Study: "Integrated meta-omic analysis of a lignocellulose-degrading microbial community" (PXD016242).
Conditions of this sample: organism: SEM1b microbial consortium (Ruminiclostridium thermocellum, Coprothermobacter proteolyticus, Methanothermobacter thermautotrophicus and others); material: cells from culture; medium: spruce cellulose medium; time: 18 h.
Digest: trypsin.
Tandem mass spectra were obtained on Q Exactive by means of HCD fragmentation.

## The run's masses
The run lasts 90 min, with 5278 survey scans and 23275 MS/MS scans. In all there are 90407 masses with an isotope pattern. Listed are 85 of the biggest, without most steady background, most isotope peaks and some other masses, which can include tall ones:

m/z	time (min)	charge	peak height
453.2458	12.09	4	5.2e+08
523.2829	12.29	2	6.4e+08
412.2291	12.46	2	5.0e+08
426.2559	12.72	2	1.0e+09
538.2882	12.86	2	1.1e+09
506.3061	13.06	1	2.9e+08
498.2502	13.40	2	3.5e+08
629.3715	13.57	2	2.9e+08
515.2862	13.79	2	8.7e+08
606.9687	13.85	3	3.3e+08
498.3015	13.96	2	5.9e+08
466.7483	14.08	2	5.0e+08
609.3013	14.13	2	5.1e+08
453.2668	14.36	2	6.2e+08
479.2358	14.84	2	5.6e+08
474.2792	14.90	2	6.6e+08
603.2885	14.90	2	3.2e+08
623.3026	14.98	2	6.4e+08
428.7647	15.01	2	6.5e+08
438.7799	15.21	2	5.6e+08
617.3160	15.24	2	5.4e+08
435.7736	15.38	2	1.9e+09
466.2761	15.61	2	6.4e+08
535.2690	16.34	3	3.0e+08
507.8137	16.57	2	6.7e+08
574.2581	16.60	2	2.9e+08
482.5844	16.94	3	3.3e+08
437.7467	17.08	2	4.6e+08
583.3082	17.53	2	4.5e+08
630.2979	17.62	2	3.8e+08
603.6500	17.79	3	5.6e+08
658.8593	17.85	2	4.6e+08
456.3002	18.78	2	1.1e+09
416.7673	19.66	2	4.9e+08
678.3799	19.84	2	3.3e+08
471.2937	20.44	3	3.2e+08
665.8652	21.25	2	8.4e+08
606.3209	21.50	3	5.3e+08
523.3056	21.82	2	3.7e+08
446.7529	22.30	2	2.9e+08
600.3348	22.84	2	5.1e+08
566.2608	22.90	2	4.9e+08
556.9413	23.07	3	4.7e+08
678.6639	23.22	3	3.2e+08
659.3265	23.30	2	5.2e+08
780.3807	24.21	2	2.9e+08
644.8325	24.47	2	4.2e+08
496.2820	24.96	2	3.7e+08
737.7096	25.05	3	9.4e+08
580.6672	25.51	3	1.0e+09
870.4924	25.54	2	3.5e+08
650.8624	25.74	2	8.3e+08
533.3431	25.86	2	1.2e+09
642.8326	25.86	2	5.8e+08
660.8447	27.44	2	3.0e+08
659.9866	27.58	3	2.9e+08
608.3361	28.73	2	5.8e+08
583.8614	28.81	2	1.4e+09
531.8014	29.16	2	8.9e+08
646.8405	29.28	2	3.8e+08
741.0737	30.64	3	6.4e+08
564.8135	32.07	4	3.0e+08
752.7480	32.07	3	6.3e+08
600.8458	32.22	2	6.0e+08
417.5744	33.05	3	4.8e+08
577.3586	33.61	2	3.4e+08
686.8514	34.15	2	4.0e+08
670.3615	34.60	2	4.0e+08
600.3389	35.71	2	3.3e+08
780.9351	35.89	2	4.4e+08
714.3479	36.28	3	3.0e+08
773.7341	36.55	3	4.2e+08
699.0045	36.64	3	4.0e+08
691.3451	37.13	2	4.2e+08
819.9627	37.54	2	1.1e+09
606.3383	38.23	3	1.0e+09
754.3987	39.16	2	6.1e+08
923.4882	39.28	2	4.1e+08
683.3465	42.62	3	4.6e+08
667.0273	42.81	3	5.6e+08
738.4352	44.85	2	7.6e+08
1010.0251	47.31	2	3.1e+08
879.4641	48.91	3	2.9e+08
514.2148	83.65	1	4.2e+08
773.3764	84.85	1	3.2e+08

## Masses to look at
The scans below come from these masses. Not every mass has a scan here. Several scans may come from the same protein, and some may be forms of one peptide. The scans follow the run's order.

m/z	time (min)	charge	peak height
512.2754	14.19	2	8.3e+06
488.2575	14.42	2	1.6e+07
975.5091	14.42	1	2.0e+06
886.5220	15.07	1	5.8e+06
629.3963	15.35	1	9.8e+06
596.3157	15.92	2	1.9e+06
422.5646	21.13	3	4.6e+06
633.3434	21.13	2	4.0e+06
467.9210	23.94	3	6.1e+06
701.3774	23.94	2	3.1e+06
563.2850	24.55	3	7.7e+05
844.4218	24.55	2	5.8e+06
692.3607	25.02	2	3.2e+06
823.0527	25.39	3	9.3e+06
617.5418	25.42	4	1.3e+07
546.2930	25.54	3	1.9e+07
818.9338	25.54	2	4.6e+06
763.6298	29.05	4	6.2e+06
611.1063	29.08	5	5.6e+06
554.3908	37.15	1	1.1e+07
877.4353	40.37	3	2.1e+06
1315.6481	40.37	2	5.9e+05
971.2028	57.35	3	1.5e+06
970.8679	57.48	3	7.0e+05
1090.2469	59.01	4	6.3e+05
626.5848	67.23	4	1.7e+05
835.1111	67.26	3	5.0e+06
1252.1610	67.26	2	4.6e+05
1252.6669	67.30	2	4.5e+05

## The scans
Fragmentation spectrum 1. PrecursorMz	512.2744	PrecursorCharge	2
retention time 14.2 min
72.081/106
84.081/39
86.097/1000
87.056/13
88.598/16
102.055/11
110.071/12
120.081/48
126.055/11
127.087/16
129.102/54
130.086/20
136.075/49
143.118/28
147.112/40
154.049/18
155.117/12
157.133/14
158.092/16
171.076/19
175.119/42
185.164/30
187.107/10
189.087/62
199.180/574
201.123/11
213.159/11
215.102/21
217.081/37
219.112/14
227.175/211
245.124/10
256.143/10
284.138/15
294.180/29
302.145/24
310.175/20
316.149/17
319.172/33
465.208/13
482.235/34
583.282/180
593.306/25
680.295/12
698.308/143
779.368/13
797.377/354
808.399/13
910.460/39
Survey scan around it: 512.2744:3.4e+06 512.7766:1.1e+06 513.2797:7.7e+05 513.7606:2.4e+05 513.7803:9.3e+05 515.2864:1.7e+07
Top candidate: IIVDTYGSR
Confidence: 90%
Alternatives: none in contention
Peaks accounted for: [(72.08, "imm. V"), (86.10, "imm. L/I"), (136.08, "imm. Y"), (158.09, "y(1)-NH3"), (175.12, "y(1)"), (185.16, "internal-IV-CO"), (187.11, "internal-VD-CO"), (189.09, "internal-DT-CO"), (199.18, "a(2)"), (213.16, "internal-IV"), (215.10, "internal-VD"), (217.08, "internal-DT"), (227.18, "b(2)"), (245.12, "y(2)-NH3"), (302.15, "y(3)-NH3"), (316.15, "internal-VDT"), (319.17, "y(3)"), (465.21, "y(4)-NH3"), (482.24, "y(4)"), (583.28, "y(5)"), (680.30, "y(6)-H2O"), (698.31, "y(6)"), (779.37, "y(7)-H2O"), (797.38, "y(7)"), (910.46, "y(8)")]

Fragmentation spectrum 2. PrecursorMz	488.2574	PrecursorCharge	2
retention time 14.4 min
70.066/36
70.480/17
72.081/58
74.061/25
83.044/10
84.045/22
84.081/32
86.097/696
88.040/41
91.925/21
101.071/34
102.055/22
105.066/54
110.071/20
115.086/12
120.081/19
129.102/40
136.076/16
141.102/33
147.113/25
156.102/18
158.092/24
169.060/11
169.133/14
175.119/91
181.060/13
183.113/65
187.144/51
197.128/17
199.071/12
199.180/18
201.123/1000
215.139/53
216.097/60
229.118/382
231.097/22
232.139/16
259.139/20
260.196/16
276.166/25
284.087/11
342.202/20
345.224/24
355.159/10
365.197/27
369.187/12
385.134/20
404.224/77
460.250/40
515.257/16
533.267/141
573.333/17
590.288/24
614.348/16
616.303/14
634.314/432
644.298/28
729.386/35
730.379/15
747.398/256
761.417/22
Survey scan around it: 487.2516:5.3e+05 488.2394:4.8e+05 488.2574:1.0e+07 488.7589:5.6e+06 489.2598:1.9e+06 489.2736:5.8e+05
Top candidate: DLLTEQTR
Confidence: 99%
Alternatives: none in contention
Peaks accounted for: [(74.06, "imm. T"), (84.05, "imm. E-H2O"), (86.10, "imm. L/I"), (88.04, "a(1)"), (101.07, "imm. Q"), (102.06, "imm. E"), (158.09, "y(1)-NH3"), (175.12, "y(1)"), (187.14, "internal-LT-CO"), (197.13, "internal-LT-H2O"), (201.12, "a(2)"), (215.14, "internal-LT"), (229.12, "b(2)"), (231.10, "internal-TE"), (259.14, "y(2)-NH3"), (276.17, "y(2)"), (342.20, "b(3)"), (365.20, "y(6)-H2O 2+"), (404.22, "y(3)"), (515.26, "y(4)-H2O"), (533.27, "y(4)"), (616.30, "y(5)-H2O"), (634.31, "y(5)"), (729.39, "y(6)-H2O"), (730.38, "y(6)-NH3"), (747.40, "y(6)")]

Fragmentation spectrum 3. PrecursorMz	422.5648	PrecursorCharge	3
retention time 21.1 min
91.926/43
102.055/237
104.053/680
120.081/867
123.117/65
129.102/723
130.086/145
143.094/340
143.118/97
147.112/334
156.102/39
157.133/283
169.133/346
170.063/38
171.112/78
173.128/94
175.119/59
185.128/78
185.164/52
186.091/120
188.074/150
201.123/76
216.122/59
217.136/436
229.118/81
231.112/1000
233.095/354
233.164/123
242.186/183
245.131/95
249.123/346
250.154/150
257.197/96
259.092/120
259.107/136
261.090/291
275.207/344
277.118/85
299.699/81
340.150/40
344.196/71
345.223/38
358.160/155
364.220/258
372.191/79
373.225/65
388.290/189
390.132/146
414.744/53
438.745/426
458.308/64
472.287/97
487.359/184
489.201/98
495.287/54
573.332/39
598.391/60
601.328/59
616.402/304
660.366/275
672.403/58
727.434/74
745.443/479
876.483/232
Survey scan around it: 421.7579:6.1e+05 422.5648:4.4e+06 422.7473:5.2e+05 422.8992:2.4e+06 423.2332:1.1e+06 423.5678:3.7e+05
Top candidate: EFIMEEVIKK
Confidence: 99%
Alternatives: none in contention
Peaks accounted for: [(102.06, "a(1)"), (104.05, "imm. M"), (120.08, "imm. F"), (129.10, "y(1)-H2O"), (130.09, "y(1)-NH3"), (147.11, "y(1)"), (201.12, "internal-EV-CO"), (217.14, "internal-IM-CO"), (229.12, "internal-EV"), (233.10, "internal-ME-CO"), (242.19, "internal-IK"), (245.13, "internal-IM"), (249.12, "a(2)"), (257.20, "y(2)-H2O"), (259.09, "internal-EE"), (259.11, "b(2)-H2O"), (261.09, "internal-ME"), (275.21, "y(2)"), (277.12, "b(2)"), (299.70, "y(5)-H2O 2+"), (340.15, "internal-EEV-H2O"), (358.16, "internal-EEV"), (364.22, "y(6)-H2O 2+"), (372.19, "b(3)-H2O"), (373.23, "y(6) 2+"), (388.29, "y(3)"), (390.13, "internal-MEE"), (438.75, "y(7) 2+"), (487.36, "y(4)"), (489.20, "internal-MEEV"), (495.29, "y(8) 2+"), (598.39, "y(5)-H2O"), (616.40, "y(5)"), (727.43, "y(6)-H2O"), (745.44, "y(6)"), (876.48, "y(7)")]

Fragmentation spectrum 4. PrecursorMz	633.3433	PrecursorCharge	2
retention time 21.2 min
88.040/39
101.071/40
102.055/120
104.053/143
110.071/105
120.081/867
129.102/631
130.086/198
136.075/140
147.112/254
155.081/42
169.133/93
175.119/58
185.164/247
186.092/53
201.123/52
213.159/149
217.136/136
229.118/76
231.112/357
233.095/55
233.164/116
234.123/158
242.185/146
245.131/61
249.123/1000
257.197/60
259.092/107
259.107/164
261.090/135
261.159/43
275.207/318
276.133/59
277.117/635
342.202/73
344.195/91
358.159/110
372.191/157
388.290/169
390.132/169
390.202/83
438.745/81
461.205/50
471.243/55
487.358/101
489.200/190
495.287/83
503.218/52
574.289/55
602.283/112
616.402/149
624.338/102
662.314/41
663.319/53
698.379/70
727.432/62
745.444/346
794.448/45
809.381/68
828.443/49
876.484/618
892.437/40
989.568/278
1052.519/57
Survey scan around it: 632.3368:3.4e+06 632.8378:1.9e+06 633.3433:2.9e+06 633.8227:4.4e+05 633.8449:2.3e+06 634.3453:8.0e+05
The same neutral mass as scan 3, in a different charge state and at about the same time. Recurring here: scan 3's y(2), y(3), y(4), y(5), y(6), y(7), y(7) 2+ and y(8) 2+.
Top candidate: EFIMEEVIKK
Confidence: 99%
Alternatives: none in contention
Peaks accounted for: [(102.06, "a(1)"), (104.05, "imm. M"), (120.08, "imm. F"), (129.10, "y(1)-H2O"), (130.09, "y(1)-NH3"), (147.11, "y(1)"), (185.16, "internal-VI-CO"), (201.12, "internal-EV-CO"), (213.16, "internal-VI"), (217.14, "internal-IM-CO"), (229.12, "internal-EV"), (233.10, "internal-ME-CO"), (233.16, "internal-FI-CO"), (242.19, "internal-IK"), (245.13, "internal-IM"), (249.12, "a(2)"), (257.20, "y(2)-H2O"), (259.09, "internal-EE"), (259.11, "b(2)-H2O"), (261.09, "internal-ME"), (261.16, "internal-FI"), (275.21, "y(2)"), (277.12, "b(2)"), (342.20, "internal-EVI"), (358.16, "internal-EEV"), (372.19, "b(3)-H2O"), (388.29, "y(3)"), (390.13, "internal-MEE"), (390.20, "b(3)"), (438.75, "y(7) 2+"), (471.24, "internal-EEVI"), (487.36, "y(4)"), (489.20, "internal-MEEV"), (495.29, "y(8) 2+"), (503.22, "internal-IMEE"), (616.40, "y(5)"), (624.34, "p-H2O 2+"), (727.43, "y(6)-H2O"), (745.44, "y(6)"), (876.48, "y(7)"), (989.57, "y(8)")]

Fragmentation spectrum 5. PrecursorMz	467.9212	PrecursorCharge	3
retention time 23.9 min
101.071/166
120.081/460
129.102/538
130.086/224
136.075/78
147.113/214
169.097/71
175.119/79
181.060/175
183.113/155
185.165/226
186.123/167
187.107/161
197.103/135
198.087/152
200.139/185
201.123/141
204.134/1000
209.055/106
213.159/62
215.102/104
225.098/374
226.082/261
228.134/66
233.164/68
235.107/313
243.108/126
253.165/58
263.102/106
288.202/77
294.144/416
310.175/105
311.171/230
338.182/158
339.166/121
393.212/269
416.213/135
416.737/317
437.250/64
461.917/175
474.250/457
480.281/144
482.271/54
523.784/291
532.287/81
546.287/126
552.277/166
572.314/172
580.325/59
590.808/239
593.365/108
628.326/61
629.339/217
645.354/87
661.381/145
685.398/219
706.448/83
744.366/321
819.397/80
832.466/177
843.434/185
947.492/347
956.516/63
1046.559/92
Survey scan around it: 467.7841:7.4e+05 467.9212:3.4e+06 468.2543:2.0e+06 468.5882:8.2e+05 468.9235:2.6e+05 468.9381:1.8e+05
Top candidate: QNIVDFLRPDGK
Confidence: 99%
Alternatives: none in contention
Peaks accounted for: [(101.07, "a(1)"), (120.08, "imm. F"), (129.10, "y(1)-H2O"), (130.09, "y(1)-NH3"), (147.11, "y(1)"), (185.17, "internal-IV-CO"), (186.12, "y(2)-H2O"), (187.11, "y(2)-NH3"), (200.14, "internal-NI-CO"), (204.13, "y(2)"), (213.16, "internal-IV"), (215.10, "internal-VD"), (225.10, "b(2)-H2O"), (226.08, "b(2)-NH3"), (228.13, "internal-NI"), (235.11, "internal-DF-CO"), (243.11, "b(2)"), (263.10, "internal-DF"), (338.18, "b(3)-H2O"), (339.17, "b(3)-NH3"), (416.21, "y(4)"), (416.74, "y(7) 2+"), (437.25, "b(4)-H2O"), (461.92, "p-H2O 3+"), (474.25, "y(8) 2+"), (482.27, "internal-LRPD"), (523.78, "y(9) 2+"), (532.29, "internal-DFLR"), (552.28, "b(5)-H2O"), (572.31, "y(5)"), (580.33, "y(10) 2+"), (590.81, "b(10)-H2O 2+"), (628.33, "b(11) 2+"), (685.40, "y(6)"), (832.47, "y(7)"), (947.49, "y(8)"), (1046.56, "y(9)")]

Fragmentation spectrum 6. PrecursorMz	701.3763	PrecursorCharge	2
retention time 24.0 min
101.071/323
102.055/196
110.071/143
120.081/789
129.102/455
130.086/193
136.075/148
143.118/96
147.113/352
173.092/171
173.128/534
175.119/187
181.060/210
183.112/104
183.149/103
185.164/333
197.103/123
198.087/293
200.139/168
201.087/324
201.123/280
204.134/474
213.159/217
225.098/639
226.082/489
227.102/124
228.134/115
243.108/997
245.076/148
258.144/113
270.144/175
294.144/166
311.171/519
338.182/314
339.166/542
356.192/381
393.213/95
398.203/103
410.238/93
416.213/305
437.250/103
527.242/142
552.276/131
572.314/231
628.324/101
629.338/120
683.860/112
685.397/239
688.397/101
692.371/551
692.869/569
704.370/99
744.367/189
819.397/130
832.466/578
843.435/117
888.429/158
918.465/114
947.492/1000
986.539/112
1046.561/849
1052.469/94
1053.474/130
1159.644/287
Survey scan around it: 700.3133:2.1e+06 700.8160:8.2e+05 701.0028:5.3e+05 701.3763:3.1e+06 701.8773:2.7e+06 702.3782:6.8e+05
The same neutral mass as scan 5, in a different charge state and at about the same time. The peaks in common include scan 5's y(1), y(2), y(4), y(5), y(6), y(7), y(8) and y(9).
Top candidate: QNIVDFLRPDGK
Confidence: 99%
Alternatives: none in contention
Peaks accounted for: [(101.07, "a(1)"), (120.08, "imm. F"), (129.10, "y(1)-H2O"), (130.09, "y(1)-NH3"), (147.11, "y(1)"), (185.16, "internal-IV-CO"), (200.14, "internal-NI-CO"), (204.13, "y(2)"), (213.16, "internal-IV"), (225.10, "b(2)-H2O"), (226.08, "b(2)-NH3"), (228.13, "internal-NI"), (243.11, "b(2)"), (338.18, "b(3)-H2O"), (339.17, "b(3)-NH3"), (356.19, "b(3)"), (398.20, "y(4)-H2O"), (416.21, "y(4)"), (437.25, "b(4)-H2O"), (552.28, "b(5)-H2O"), (572.31, "y(5)"), (628.32, "b(11) 2+"), (685.40, "y(6)"), (692.37, "p-H2O 2+"), (692.87, "p-NH3 2+"), (832.47, "y(7)"), (947.49, "y(8)"), (986.54, "b(8)"), (1046.56, "y(9)"), (1159.64, "y(10)")]

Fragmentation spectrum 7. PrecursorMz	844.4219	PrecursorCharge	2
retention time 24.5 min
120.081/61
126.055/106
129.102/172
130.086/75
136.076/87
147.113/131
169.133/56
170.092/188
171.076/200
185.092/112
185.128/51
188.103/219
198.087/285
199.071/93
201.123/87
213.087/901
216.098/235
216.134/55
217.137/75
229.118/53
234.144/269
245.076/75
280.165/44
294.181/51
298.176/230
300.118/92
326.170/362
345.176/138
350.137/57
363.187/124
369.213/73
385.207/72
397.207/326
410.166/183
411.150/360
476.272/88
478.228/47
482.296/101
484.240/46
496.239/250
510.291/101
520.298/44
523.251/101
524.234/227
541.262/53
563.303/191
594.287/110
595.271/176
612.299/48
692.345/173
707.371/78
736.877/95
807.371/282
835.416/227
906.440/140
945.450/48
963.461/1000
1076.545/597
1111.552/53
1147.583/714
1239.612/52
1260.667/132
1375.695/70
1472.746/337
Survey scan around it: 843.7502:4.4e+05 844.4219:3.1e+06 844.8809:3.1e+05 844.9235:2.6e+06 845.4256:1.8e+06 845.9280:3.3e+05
Top candidate: QSPDIALGVDESLESK
Confidence: 99%
Alternatives: none in contention
Peaks accounted for: [(129.10, "y(1)-H2O"), (130.09, "y(1)-NH3"), (147.11, "y(1)"), (185.09, "internal-SP"), (185.13, "internal-IA"), (188.10, "a(2)"), (198.09, "b(2)-H2O"), (199.07, "b(2)-NH3"), (201.12, "internal-SL"), (213.09, "internal-PD"), (216.10, "b(2)"), (216.13, "y(2)-H2O"), (229.12, "internal-DI"), (234.14, "y(2)"), (245.08, "internal-DE"), (300.12, "internal-SPD"), (326.17, "internal-PDI"), (345.18, "y(3)-H2O"), (363.19, "y(3)"), (385.21, "internal-LGVD"), (397.21, "internal-PDIA"), (410.17, "b(4)-H2O"), (411.15, "b(4)-NH3"), (476.27, "y(4)"), (510.29, "internal-PDIAL"), (523.25, "b(5)-H2O"), (524.23, "b(5)-NH3"), (541.26, "b(5)"), (563.30, "y(5)"), (594.29, "b(6)-H2O"), (595.27, "b(6)-NH3"), (612.30, "b(6)"), (692.35, "y(6)"), (707.37, "b(7)-H2O"), (736.88, "y(14) 2+"), (807.37, "y(7)"), (835.42, "p-H2O 2+"), (906.44, "y(8)"), (945.45, "y(9)-H2O"), (963.46, "y(9)"), (1076.55, "y(10)"), (1147.58, "y(11)"), (1260.67, "y(12)"), (1375.70, "y(13)"), (1472.75, "y(14)")]

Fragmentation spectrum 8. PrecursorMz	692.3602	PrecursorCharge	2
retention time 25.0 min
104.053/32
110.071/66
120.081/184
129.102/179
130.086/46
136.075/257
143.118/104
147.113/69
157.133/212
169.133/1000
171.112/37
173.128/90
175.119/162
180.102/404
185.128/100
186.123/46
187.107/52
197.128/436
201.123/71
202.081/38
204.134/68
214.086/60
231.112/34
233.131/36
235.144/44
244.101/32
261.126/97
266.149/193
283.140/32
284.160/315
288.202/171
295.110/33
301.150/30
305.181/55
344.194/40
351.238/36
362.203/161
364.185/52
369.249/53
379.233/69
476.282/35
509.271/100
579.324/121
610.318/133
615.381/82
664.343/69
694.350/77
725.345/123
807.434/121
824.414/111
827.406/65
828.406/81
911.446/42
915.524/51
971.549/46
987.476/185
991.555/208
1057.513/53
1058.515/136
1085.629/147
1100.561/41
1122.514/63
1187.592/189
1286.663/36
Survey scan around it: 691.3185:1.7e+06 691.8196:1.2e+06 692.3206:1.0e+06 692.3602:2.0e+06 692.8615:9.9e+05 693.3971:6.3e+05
Top candidate: PVSIYVDTFGTGK
Confidence: 99%
Alternatives: none in contention
Peaks accounted for: [(120.08, "imm. F"), (129.10, "y(1)-H2O"), (130.09, "y(1)-NH3"), (136.08, "imm. Y"), (147.11, "y(1)"), (169.13, "a(2)"), (173.13, "internal-SI-CO"), (186.12, "y(2)-H2O"), (187.11, "y(2)-NH3"), (197.13, "b(2)"), (201.12, "internal-SI"), (204.13, "y(2)"), (266.15, "b(3)-H2O"), (284.16, "b(3)"), (305.18, "y(3)"), (344.19, "y(4)-H2O"), (362.20, "y(4)"), (364.19, "internal-SIY"), (379.23, "b(4)-H2O"), (509.27, "y(5)"), (610.32, "y(6)"), (725.35, "y(7)"), (824.41, "y(8)"), (987.48, "y(9)"), (1100.56, "y(10)"), (1187.59, "y(11)"), (1286.66, "y(12)")]

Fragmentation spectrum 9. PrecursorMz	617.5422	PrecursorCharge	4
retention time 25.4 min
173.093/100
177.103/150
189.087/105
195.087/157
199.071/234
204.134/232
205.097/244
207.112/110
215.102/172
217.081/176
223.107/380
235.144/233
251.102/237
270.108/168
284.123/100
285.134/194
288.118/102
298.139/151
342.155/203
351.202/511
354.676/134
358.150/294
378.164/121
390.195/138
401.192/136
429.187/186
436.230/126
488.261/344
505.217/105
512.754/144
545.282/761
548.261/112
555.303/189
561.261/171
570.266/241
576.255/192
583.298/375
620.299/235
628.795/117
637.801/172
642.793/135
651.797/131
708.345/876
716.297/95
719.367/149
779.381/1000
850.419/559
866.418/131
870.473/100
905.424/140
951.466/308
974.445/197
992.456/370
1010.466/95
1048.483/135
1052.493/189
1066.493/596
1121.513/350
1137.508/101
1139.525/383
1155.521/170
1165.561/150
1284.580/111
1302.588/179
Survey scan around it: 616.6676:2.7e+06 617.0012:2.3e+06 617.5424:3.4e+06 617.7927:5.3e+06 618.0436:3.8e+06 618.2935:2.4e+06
Top candidate: FGLQHPEGWSYVDTAAYGHFGK
Confidence: 99%
Alternatives: none in contention
Peaks accounted for: [(173.09, "internal-TA"), (177.10, "a(2)"), (189.09, "internal-DT-CO"), (195.09, "internal-GH"), (199.07, "internal-DT-H2O"), (204.13, "y(2)"), (205.10, "b(2)"), (215.10, "internal-VD"), (217.08, "internal-DT"), (223.11, "internal-SY-CO"), (251.10, "internal-SY"), (270.11, "internal-DTA-H2O"), (284.12, "internal-PEG"), (285.13, "internal-HF"), (288.12, "internal-DTA"), (342.16, "internal-GHF"), (351.20, "y(3)"), (354.68, "y(6) 2+"), (358.15, "internal-YGH"), (378.16, "internal-YVD"), (390.20, "y(7) 2+"), (429.19, "internal-AYGH"), (436.23, "internal-GLQH"), (488.26, "y(4)"), (505.22, "internal-YGHF"), (545.28, "y(5)"), (555.30, "a(5)"), (561.26, "b(10)-H2O 2+"), (570.27, "b(10) 2+"), (583.30, "b(5)"), (642.79, "b(11)-H2O 2+"), (651.80, "b(11) 2+"), (708.35, "y(6)"), (779.38, "y(7)"), (850.42, "y(8)"), (866.42, "b(8)"), (951.47, "y(9)"), (1048.48, "y(10)-H2O"), (1052.49, "b(9)"), (1066.49, "y(10)"), (1121.51, "b(10)-H2O"), (1139.53, "b(10)"), (1165.56, "y(11)"), (1284.58, "b(11)-H2O"), (1302.59, "b(11)")]

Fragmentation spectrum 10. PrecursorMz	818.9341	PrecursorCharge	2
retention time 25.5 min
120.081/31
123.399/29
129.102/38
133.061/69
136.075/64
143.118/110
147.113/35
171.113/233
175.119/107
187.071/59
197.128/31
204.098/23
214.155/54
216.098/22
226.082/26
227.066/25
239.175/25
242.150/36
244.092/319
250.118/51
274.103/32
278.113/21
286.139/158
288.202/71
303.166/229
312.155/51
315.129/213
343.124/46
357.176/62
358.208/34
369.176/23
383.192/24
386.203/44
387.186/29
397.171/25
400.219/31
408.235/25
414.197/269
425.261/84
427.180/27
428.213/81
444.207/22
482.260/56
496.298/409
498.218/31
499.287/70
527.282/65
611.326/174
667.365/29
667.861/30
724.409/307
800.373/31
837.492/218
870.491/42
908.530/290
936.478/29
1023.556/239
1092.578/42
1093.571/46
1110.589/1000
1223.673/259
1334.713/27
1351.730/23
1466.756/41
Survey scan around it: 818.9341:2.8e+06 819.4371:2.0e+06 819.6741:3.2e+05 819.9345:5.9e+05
Top candidate: VADQISDAILDAHLR
Confidence: 99%
Alternatives: none in contention
Peaks accounted for: [(143.12, "a(2)"), (171.11, "b(2)"), (175.12, "y(1)"), (187.07, "internal-AD"), (214.16, "internal-QI-CO"), (216.10, "internal-DQ-CO"), (242.15, "internal-QI"), (244.09, "internal-DQ"), (274.10, "internal-SDA"), (286.14, "b(3)"), (288.20, "y(2)"), (315.13, "internal-ADQ"), (357.18, "internal-DQI"), (386.20, "a(4)"), (387.19, "internal-ISDA"), (397.17, "b(4)-NH3"), (408.24, "y(3)-NH3"), (414.20, "b(4)"), (425.26, "y(3)"), (428.21, "internal-ADQI"), (444.21, "internal-DQIS"), (496.30, "y(4)"), (499.29, "a(5)"), (527.28, "b(5)"), (611.33, "y(5)"), (667.37, "y(12)-H2O 2+"), (667.86, "y(12)-NH3 2+"), (724.41, "y(6)"), (800.37, "b(8)"), (837.49, "y(7)"), (908.53, "y(8)"), (1023.56, "y(9)"), (1092.58, "y(10)-H2O"), (1093.57, "y(10)-NH3"), (1110.59, "y(10)"), (1223.67, "y(11)"), (1334.71, "y(12)-NH3"), (1351.73, "y(12)"), (1466.76, "y(13)")]

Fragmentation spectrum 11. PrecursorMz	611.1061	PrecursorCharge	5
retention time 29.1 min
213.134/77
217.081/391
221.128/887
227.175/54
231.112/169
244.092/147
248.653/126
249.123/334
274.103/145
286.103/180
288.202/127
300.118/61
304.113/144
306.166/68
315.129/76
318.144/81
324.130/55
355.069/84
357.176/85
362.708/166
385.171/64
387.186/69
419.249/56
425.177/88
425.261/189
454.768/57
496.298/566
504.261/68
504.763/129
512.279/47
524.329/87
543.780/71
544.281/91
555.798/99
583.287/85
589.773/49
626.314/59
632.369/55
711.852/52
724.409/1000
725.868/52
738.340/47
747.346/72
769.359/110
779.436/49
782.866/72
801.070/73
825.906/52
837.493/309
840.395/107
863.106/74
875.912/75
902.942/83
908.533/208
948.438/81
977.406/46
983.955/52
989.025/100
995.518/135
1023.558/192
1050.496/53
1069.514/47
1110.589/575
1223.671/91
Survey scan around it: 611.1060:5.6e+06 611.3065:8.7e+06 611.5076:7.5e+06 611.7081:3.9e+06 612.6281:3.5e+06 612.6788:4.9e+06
Compared with scan 10, the neutral mass is about 1414.64 Da heavier. Shared peaks include that scan's y(3), y(4), y(6), y(7), y(8), y(9), y(10) and y(11).
Top candidate: FTSESVTEGHPDKVADQISDAILDAHLR
Confidence: 99%
Alternatives: none in contention
Peaks accounted for: [(213.13, "y(3) 2+"), (217.08, "internal-SE"), (221.13, "a(2)"), (227.18, "internal-IL"), (231.11, "b(2)-H2O"), (244.09, "internal-DQ"), (248.65, "y(4) 2+"), (249.12, "b(2)"), (274.10, "internal-SDA"), (286.10, "internal-SES-H2O"), (288.20, "y(2)"), (304.11, "internal-SES"), (306.17, "y(5) 2+"), (315.13, "internal-ADQ"), (318.14, "b(3)-H2O"), (324.13, "internal-EGH"), (357.18, "internal-DQI"), (362.71, "y(6) 2+"), (387.19, "internal-VTEG"), (419.25, "y(7) 2+"), (425.18, "internal-TEGH"), (425.26, "y(3)"), (454.77, "y(8) 2+"), (496.30, "y(4)"), (512.28, "y(9) 2+"), (555.80, "y(10) 2+"), (626.31, "internal-PDKVAD"), (724.41, "y(6)"), (801.07, "y(22) 3+"), (837.49, "y(7)"), (863.11, "y(24) 3+"), (908.53, "y(8)"), (989.03, "y(18) 2+"), (1023.56, "y(9)"), (1110.59, "y(10)"), (1223.67, "y(11)")]

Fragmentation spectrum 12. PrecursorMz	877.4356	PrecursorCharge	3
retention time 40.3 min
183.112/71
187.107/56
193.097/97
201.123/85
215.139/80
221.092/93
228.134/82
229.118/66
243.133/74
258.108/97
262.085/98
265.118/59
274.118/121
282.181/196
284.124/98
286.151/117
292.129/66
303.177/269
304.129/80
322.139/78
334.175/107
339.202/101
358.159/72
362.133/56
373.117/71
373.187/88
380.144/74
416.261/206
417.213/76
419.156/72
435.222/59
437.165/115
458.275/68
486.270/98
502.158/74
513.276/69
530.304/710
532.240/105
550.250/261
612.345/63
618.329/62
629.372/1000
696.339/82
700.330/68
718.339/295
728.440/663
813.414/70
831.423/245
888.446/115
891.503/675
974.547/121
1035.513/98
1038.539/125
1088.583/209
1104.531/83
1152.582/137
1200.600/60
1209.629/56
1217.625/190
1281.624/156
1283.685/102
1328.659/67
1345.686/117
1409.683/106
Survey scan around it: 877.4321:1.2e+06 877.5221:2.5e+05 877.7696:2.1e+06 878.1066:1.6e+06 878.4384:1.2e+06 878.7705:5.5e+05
Top candidate: IGYTDPALGFSVQENM(+15.99)YVVNIQR
Confidence: 99%
Alternatives: none in contention
Peaks accounted for: [(187.11, "internal-SV"), (193.10, "internal-GY-CO"), (221.09, "internal-GY"), (228.13, "internal-VQ"), (258.11, "internal-QE"), (262.09, "internal-NM(+15.99)"), (265.12, "internal-YT"), (274.12, "internal-GFS-H2O"), (282.18, "internal-PAL"), (284.12, "internal-DPA"), (286.15, "y(2)-NH3"), (292.13, "internal-GFS"), (303.18, "y(2)"), (304.13, "internal-GYT-H2O"), (322.14, "internal-GYT"), (334.18, "b(3)"), (339.20, "internal-PALG"), (362.13, "internal-YTD-H2O"), (380.14, "internal-YTD"), (416.26, "y(3)"), (417.21, "b(4)-H2O"), (435.22, "b(4)"), (437.17, "internal-GYTD"), (486.27, "internal-PALGF"), (513.28, "y(4)-NH3"), (530.30, "y(4)"), (532.24, "b(5)-H2O"), (550.25, "b(5)"), (612.35, "y(5)-NH3"), (629.37, "y(5)"), (696.34, "y(11)-H2O 2+"), (700.33, "b(7)-H2O"), (718.34, "b(7)"), (728.44, "y(6)"), (813.41, "b(8)-H2O"), (831.42, "b(8)"), (888.45, "b(9)"), (891.50, "y(7)"), (974.55, "y(8)-CH4SO"), (1035.51, "b(10)"), (1038.54, "y(8)"), (1088.58, "y(9)-CH4SO"), (1104.53, "b(11)-H2O"), (1152.58, "y(9)"), (1217.63, "y(10)-CH4SO"), (1281.62, "y(10)"), (1345.69, "y(11)-CH4SO"), (1409.68, "y(11)")]

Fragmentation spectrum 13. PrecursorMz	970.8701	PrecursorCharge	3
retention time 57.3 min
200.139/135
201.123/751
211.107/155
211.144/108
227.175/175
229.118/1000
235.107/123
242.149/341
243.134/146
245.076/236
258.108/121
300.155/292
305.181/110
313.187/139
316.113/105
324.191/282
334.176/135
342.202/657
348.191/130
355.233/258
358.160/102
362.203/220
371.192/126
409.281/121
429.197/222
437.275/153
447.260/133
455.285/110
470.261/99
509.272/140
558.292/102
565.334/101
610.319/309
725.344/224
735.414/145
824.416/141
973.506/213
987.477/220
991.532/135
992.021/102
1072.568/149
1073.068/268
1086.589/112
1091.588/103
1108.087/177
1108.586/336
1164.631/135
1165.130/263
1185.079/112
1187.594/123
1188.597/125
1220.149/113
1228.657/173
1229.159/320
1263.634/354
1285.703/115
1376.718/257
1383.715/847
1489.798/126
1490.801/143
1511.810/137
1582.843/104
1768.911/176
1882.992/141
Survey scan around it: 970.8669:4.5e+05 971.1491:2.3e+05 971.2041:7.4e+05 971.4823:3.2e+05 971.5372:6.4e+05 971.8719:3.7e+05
Against scan 8, the neutral mass is about 1526.88 Da heavier. Shared peaks include that scan's y(3), y(4), y(5), y(6), y(7), y(8), y(9) and y(11).
Top candidate: EVLIQLAYVIGEAKPVSIYVDTFGTGK
Confidence: 99%
Alternatives: none in contention
Peaks accounted for: [(200.14, "internal-AK"), (201.12, "a(2)"), (211.11, "b(2)-H2O"), (227.18, "internal-LI"), (229.12, "b(2)"), (235.11, "internal-AY"), (242.15, "internal-IQ"), (258.11, "internal-GEA"), (300.16, "internal-IGE"), (305.18, "y(3)"), (313.19, "internal-QLA"), (324.19, "b(3)-H2O"), (334.18, "internal-AYV"), (342.20, "b(3)"), (348.19, "internal-LAY"), (355.23, "internal-LIQ"), (362.20, "y(4)"), (371.19, "internal-IGEA"), (437.28, "b(4)-H2O"), (447.26, "internal-LAYV"), (455.29, "b(4)"), (509.27, "y(5)"), (565.33, "b(5)-H2O"), (610.32, "y(6)"), (725.34, "y(7)"), (824.42, "y(8)"), (987.48, "y(9)"), (1072.57, "y(20) 2+"), (1073.07, "y(20) 2+ isotope"), (1108.09, "y(21) 2+"), (1108.59, "y(21) 2+ isotope"), (1164.63, "y(22) 2+"), (1165.13, "y(22) 2+ isotope"), (1187.59, "y(11)"), (1188.60, "y(11) isotope"), (1220.15, "y(23)-NH3 2+"), (1228.66, "y(23) 2+"), (1229.16, "y(23) 2+ isotope"), (1383.72, "y(13)"), (1511.81, "y(14)"), (1582.84, "y(15)"), (1768.91, "y(17)")]

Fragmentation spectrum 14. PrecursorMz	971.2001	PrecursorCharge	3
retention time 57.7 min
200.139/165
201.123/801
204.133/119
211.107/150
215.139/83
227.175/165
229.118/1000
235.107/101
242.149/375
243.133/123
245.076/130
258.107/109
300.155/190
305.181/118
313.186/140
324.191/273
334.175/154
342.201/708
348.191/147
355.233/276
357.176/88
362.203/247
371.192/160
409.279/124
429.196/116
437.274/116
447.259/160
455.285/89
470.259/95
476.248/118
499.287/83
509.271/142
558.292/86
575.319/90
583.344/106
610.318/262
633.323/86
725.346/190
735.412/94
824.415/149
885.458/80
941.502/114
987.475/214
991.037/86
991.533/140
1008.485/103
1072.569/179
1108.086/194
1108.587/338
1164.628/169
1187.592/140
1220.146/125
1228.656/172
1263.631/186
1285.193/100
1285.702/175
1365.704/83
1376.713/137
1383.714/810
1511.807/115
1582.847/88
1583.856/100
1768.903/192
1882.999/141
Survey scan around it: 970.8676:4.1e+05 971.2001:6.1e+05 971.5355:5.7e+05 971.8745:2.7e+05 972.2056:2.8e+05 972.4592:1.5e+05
Top candidate: EVLIQLAYVIGEAKPVSIYVDTFGTGK at M+1
Confidence: 99%
Alternatives: none in contention
Peaks accounted for: [(200.14, "internal-AK"), (201.12, "a(2)"), (204.13, "y(2)"), (211.11, "b(2)-H2O"), (227.18, "internal-LI"), (229.12, "b(2)"), (235.11, "internal-AY"), (242.15, "internal-IQ"), (258.11, "internal-GEA"), (300.16, "internal-IGE"), (305.18, "y(3)"), (313.19, "internal-QLA"), (324.19, "b(3)-H2O"), (334.18, "internal-AYV"), (342.20, "b(3)"), (348.19, "internal-LAY"), (355.23, "internal-LIQ"), (362.20, "y(4)"), (371.19, "internal-IGEA"), (437.27, "b(4)-H2O"), (447.26, "internal-LAYV"), (455.29, "b(4)"), (476.25, "internal-QLAY"), (509.27, "y(5)"), (583.34, "b(5)"), (610.32, "y(6)"), (725.35, "y(7)"), (824.42, "y(8)"), (941.50, "y(18) 2+"), (987.48, "y(9)"), (991.04, "y(19) 2+"), (991.53, "y(19) 2+ isotope"), (1072.57, "y(20) 2+"), (1108.09, "y(21) 2+"), (1108.59, "y(21) 2+ isotope"), (1164.63, "y(22) 2+"), (1187.59, "y(11)"), (1220.15, "y(23)-NH3 2+"), (1228.66, "y(23) 2+"), (1285.19, "y(24) 2+"), (1285.70, "y(24) 2+ isotope"), (1365.70, "y(13)-H2O"), (1383.71, "y(13)"), (1511.81, "y(14)"), (1582.85, "y(15)"), (1583.86, "y(15) isotope"), (1768.90, "y(17)")]

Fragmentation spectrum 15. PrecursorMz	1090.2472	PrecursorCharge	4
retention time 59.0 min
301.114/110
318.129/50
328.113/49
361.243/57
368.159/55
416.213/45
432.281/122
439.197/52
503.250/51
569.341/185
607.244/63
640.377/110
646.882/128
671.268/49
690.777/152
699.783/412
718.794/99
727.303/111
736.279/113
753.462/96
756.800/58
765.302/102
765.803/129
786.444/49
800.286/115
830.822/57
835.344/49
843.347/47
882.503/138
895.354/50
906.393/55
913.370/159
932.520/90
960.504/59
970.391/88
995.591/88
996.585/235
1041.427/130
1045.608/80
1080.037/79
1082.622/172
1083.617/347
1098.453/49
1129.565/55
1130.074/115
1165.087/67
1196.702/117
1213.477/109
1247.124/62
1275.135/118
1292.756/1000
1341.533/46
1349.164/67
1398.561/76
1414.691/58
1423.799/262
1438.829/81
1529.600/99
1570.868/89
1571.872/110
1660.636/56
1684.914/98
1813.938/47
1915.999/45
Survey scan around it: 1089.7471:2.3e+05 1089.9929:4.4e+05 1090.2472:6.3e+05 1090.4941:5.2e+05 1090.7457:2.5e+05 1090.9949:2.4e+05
Top candidate: AGEM(+15.99)EHELGAGDQGMMFGYAVDETENFMPLSIELAHALTK at M+2
Confidence: 95%
Alternatives: none in contention
Peaks accounted for: [(301.11, "internal-GDQ"), (361.24, "y(3)"), (368.16, "internal-FGY"), (432.28, "y(4)"), (439.20, "internal-FGYA"), (569.34, "y(5)"), (607.24, "b(12) 2+"), (640.38, "y(6)"), (646.88, "y(12) 2+"), (671.27, "b(13) 2+"), (690.78, "b(14)-H2O 2+"), (699.78, "b(14) 2+"), (753.46, "y(7)"), (765.30, "b(15) 2+"), (765.80, "b(15) 2+ isotope"), (800.29, "b(7)"), (830.82, "b(16) 2+"), (882.50, "y(8)"), (895.35, "b(8)-H2O"), (906.39, "b(9)-CH4SO"), (913.37, "b(8)"), (970.39, "b(9)"), (995.59, "y(9)"), (1041.43, "b(10)"), (1080.04, "y(19) 2+"), (1082.62, "y(10)"), (1083.62, "y(10) isotope"), (1098.45, "b(11)"), (1129.57, "y(20) 2+"), (1130.07, "y(20) 2+ isotope"), (1165.09, "y(21) 2+"), (1213.48, "b(12)"), (1275.14, "y(23) 2+"), (1292.76, "y(12)"), (1341.53, "b(13)"), (1398.56, "b(14)"), (1423.80, "y(13)"), (1529.60, "b(15)"), (1570.87, "y(14)"), (1571.87, "y(14) isotope"), (1660.64, "b(16)"), (1684.91, "y(15)"), (1813.94, "y(16)")]

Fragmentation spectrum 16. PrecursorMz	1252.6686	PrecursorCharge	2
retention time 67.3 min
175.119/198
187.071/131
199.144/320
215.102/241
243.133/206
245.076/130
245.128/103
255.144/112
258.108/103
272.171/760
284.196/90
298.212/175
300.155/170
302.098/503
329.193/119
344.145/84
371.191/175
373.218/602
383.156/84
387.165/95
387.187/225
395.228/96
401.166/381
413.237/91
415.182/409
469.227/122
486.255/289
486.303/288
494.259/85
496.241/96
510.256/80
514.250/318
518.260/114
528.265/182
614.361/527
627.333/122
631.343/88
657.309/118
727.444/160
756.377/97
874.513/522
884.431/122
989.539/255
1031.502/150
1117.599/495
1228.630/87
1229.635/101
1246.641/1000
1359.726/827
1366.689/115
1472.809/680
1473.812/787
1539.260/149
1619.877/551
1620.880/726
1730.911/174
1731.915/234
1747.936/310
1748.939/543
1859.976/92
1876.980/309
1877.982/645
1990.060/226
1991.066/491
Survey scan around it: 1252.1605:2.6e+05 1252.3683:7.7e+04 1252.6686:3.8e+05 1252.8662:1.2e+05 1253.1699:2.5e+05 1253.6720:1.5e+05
Top candidate: VDEGILEQFLIEQDFIQLTPR at M+1
Confidence: 90%
Alternatives: none in contention
Peaks accounted for: [(175.12, "y(1)"), (187.07, "internal-EG"), (215.10, "b(2)"), (243.13, "internal-LE"), (245.08, "internal-DE"), (255.14, "y(2)-NH3"), (258.11, "internal-EQ"), (272.17, "y(2)"), (284.20, "internal-GIL"), (300.16, "internal-EGI"), (302.10, "internal-DEG"), (344.15, "b(3)"), (371.19, "internal-LEQ"), (373.22, "y(3)"), (383.16, "b(4)-H2O"), (401.17, "b(4)"), (413.24, "internal-EGIL"), (415.18, "internal-DEGI"), (486.26, "a(5)"), (486.30, "y(4)"), (496.24, "b(5)-H2O"), (514.25, "b(5)"), (518.26, "internal-LEQF"), (614.36, "y(5)"), (627.33, "b(6)"), (727.44, "y(6)"), (756.38, "b(7)"), (874.51, "y(7)"), (884.43, "b(8)"), (989.54, "y(8)"), (1031.50, "b(9)"), (1117.60, "y(9)"), (1228.63, "y(10)-H2O"), (1229.64, "y(10)-H2O isotope"), (1246.64, "y(10)"), (1359.73, "y(11)"), (1472.81, "y(12)"), (1473.81, "y(12) isotope"), (1619.88, "y(13)"), (1620.88, "y(13) isotope"), (1730.91, "y(14)-NH3"), (1731.92, "y(14)-NH3 isotope"), (1747.94, "y(14)"), (1748.94, "y(14) isotope"), (1876.98, "y(15)"), (1877.98, "y(15) isotope"), (1990.06, "y(16)"), (1991.07, "y(16) isotope")]

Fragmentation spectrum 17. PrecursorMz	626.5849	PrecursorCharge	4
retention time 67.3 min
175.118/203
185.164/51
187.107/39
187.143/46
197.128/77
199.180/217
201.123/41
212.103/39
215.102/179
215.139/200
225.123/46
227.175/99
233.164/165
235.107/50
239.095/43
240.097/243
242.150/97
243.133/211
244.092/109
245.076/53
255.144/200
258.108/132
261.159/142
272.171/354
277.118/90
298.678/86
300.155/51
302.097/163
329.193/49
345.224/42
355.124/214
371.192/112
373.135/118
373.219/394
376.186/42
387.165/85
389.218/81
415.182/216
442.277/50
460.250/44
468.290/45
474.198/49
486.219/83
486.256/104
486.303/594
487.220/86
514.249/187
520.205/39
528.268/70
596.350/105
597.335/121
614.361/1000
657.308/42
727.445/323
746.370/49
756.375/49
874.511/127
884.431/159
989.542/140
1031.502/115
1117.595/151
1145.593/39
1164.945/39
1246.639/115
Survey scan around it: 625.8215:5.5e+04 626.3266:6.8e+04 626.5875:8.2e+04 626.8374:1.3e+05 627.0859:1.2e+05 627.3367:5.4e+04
Top candidate: VDEGILEQFLIEQDFIQLTPR
Confidence: 99%
Alternatives: none in contention
Peaks accounted for: [(175.12, "y(1)"), (187.11, "a(2)"), (187.14, "internal-LT-CO"), (197.13, "internal-LT-H2O"), (199.18, "internal-IL-CO"), (215.10, "b(2)"), (215.14, "internal-LT"), (225.12, "internal-LE-H2O"), (227.18, "internal-IL"), (233.16, "internal-FL-CO"), (240.10, "internal-EQ-H2O"), (242.15, "internal-IQ"), (243.13, "internal-LE"), (244.09, "internal-QD"), (245.08, "internal-DE"), (255.14, "y(2)-NH3"), (258.11, "internal-EQ"), (261.16, "internal-FL"), (272.17, "y(2)"), (298.68, "y(5)-H2O 2+"), (300.16, "internal-EGI"), (302.10, "internal-DEG"), (355.12, "internal-EQD-H2O"), (371.19, "internal-LEQ"), (373.14, "internal-EQD"), (373.22, "y(3)"), (376.19, "internal-DFI"), (389.22, "internal-QFL"), (415.18, "internal-DEGI"), (468.29, "y(4)-H2O"), (486.22, "internal-IEQD"), (486.26, "a(5)"), (486.30, "y(4)"), (514.25, "b(5)"), (520.21, "internal-EQDF"), (596.35, "y(5)-H2O"), (597.34, "y(5)-NH3"), (614.36, "y(5)"), (727.45, "y(6)"), (756.38, "b(7)"), (874.51, "y(7)"), (884.43, "b(8)"), (989.54, "y(8)"), (1031.50, "b(9)"), (1117.60, "y(9)"), (1246.64, "y(10)")]

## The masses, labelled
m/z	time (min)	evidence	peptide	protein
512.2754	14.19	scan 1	IIVDTYGSR	metK
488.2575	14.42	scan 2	DLLTEQTR	metK
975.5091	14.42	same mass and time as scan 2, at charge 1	DLLTEQTR	metK
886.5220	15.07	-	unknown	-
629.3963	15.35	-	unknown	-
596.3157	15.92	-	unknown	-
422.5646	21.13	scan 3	EFIMEEVIKK	metK
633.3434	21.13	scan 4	EFIMEEVIKK	metK
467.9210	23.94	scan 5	QNIVDFLRPDGK	metK
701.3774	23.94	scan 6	QNIVDFLRPDGK	metK
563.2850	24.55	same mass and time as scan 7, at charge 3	QSPDIALGVDESLESK	metK
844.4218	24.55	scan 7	QSPDIALGVDESLESK	metK
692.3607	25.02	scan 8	PVSIYVDTFGTGK	metK
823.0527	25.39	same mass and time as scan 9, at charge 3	FGLQHPEGWSYVDTAAYGHFGK	metK
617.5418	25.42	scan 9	FGLQHPEGWSYVDTAAYGHFGK	metK
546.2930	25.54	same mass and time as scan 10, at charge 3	VADQISDAILDAHLR	metK
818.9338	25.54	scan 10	VADQISDAILDAHLR	metK
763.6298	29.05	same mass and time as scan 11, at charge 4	FTSESVTEGHPDKVADQISDAILDAHLR	metK
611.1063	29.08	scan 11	FTSESVTEGHPDKVADQISDAILDAHLR	metK
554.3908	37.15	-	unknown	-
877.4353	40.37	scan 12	IGYTDPALGFSVQENM(+15.99)YVVNIQR	metK
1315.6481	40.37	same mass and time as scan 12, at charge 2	IGYTDPALGFSVQENM(+15.99)YVVNIQR	metK
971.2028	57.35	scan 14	EVLIQLAYVIGEAKPVSIYVDTFGTGK at M+1	metK
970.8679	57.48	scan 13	EVLIQLAYVIGEAKPVSIYVDTFGTGK	metK
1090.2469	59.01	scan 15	AGEM(+15.99)EHELGAGDQGMMFGYAVDETENFMPLSIELAHALTK at M+2	metK
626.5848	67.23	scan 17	VDEGILEQFLIEQDFIQLTPR	metK
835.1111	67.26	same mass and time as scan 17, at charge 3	VDEGILEQFLIEQDFIQLTPR	metK
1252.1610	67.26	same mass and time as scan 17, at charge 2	VDEGILEQFLIEQDFIQLTPR	metK
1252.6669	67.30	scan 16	VDEGILEQFLIEQDFIQLTPR at M+1	metK

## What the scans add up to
- Scans 1, 2, 3, 4, 5, 6, 7, 8, 9, 10, 11, 12, 13, 14, 15, 16 and 17: 13 peptides of S-adenosylmethionine synthase (metK, B5Y952, Coprothermobacter proteolyticus). These scans cover residues 8-35, 78-156, 164-175, 210-219, 224-231, 256-264, 303-350 and 356-377 of its 403 residues.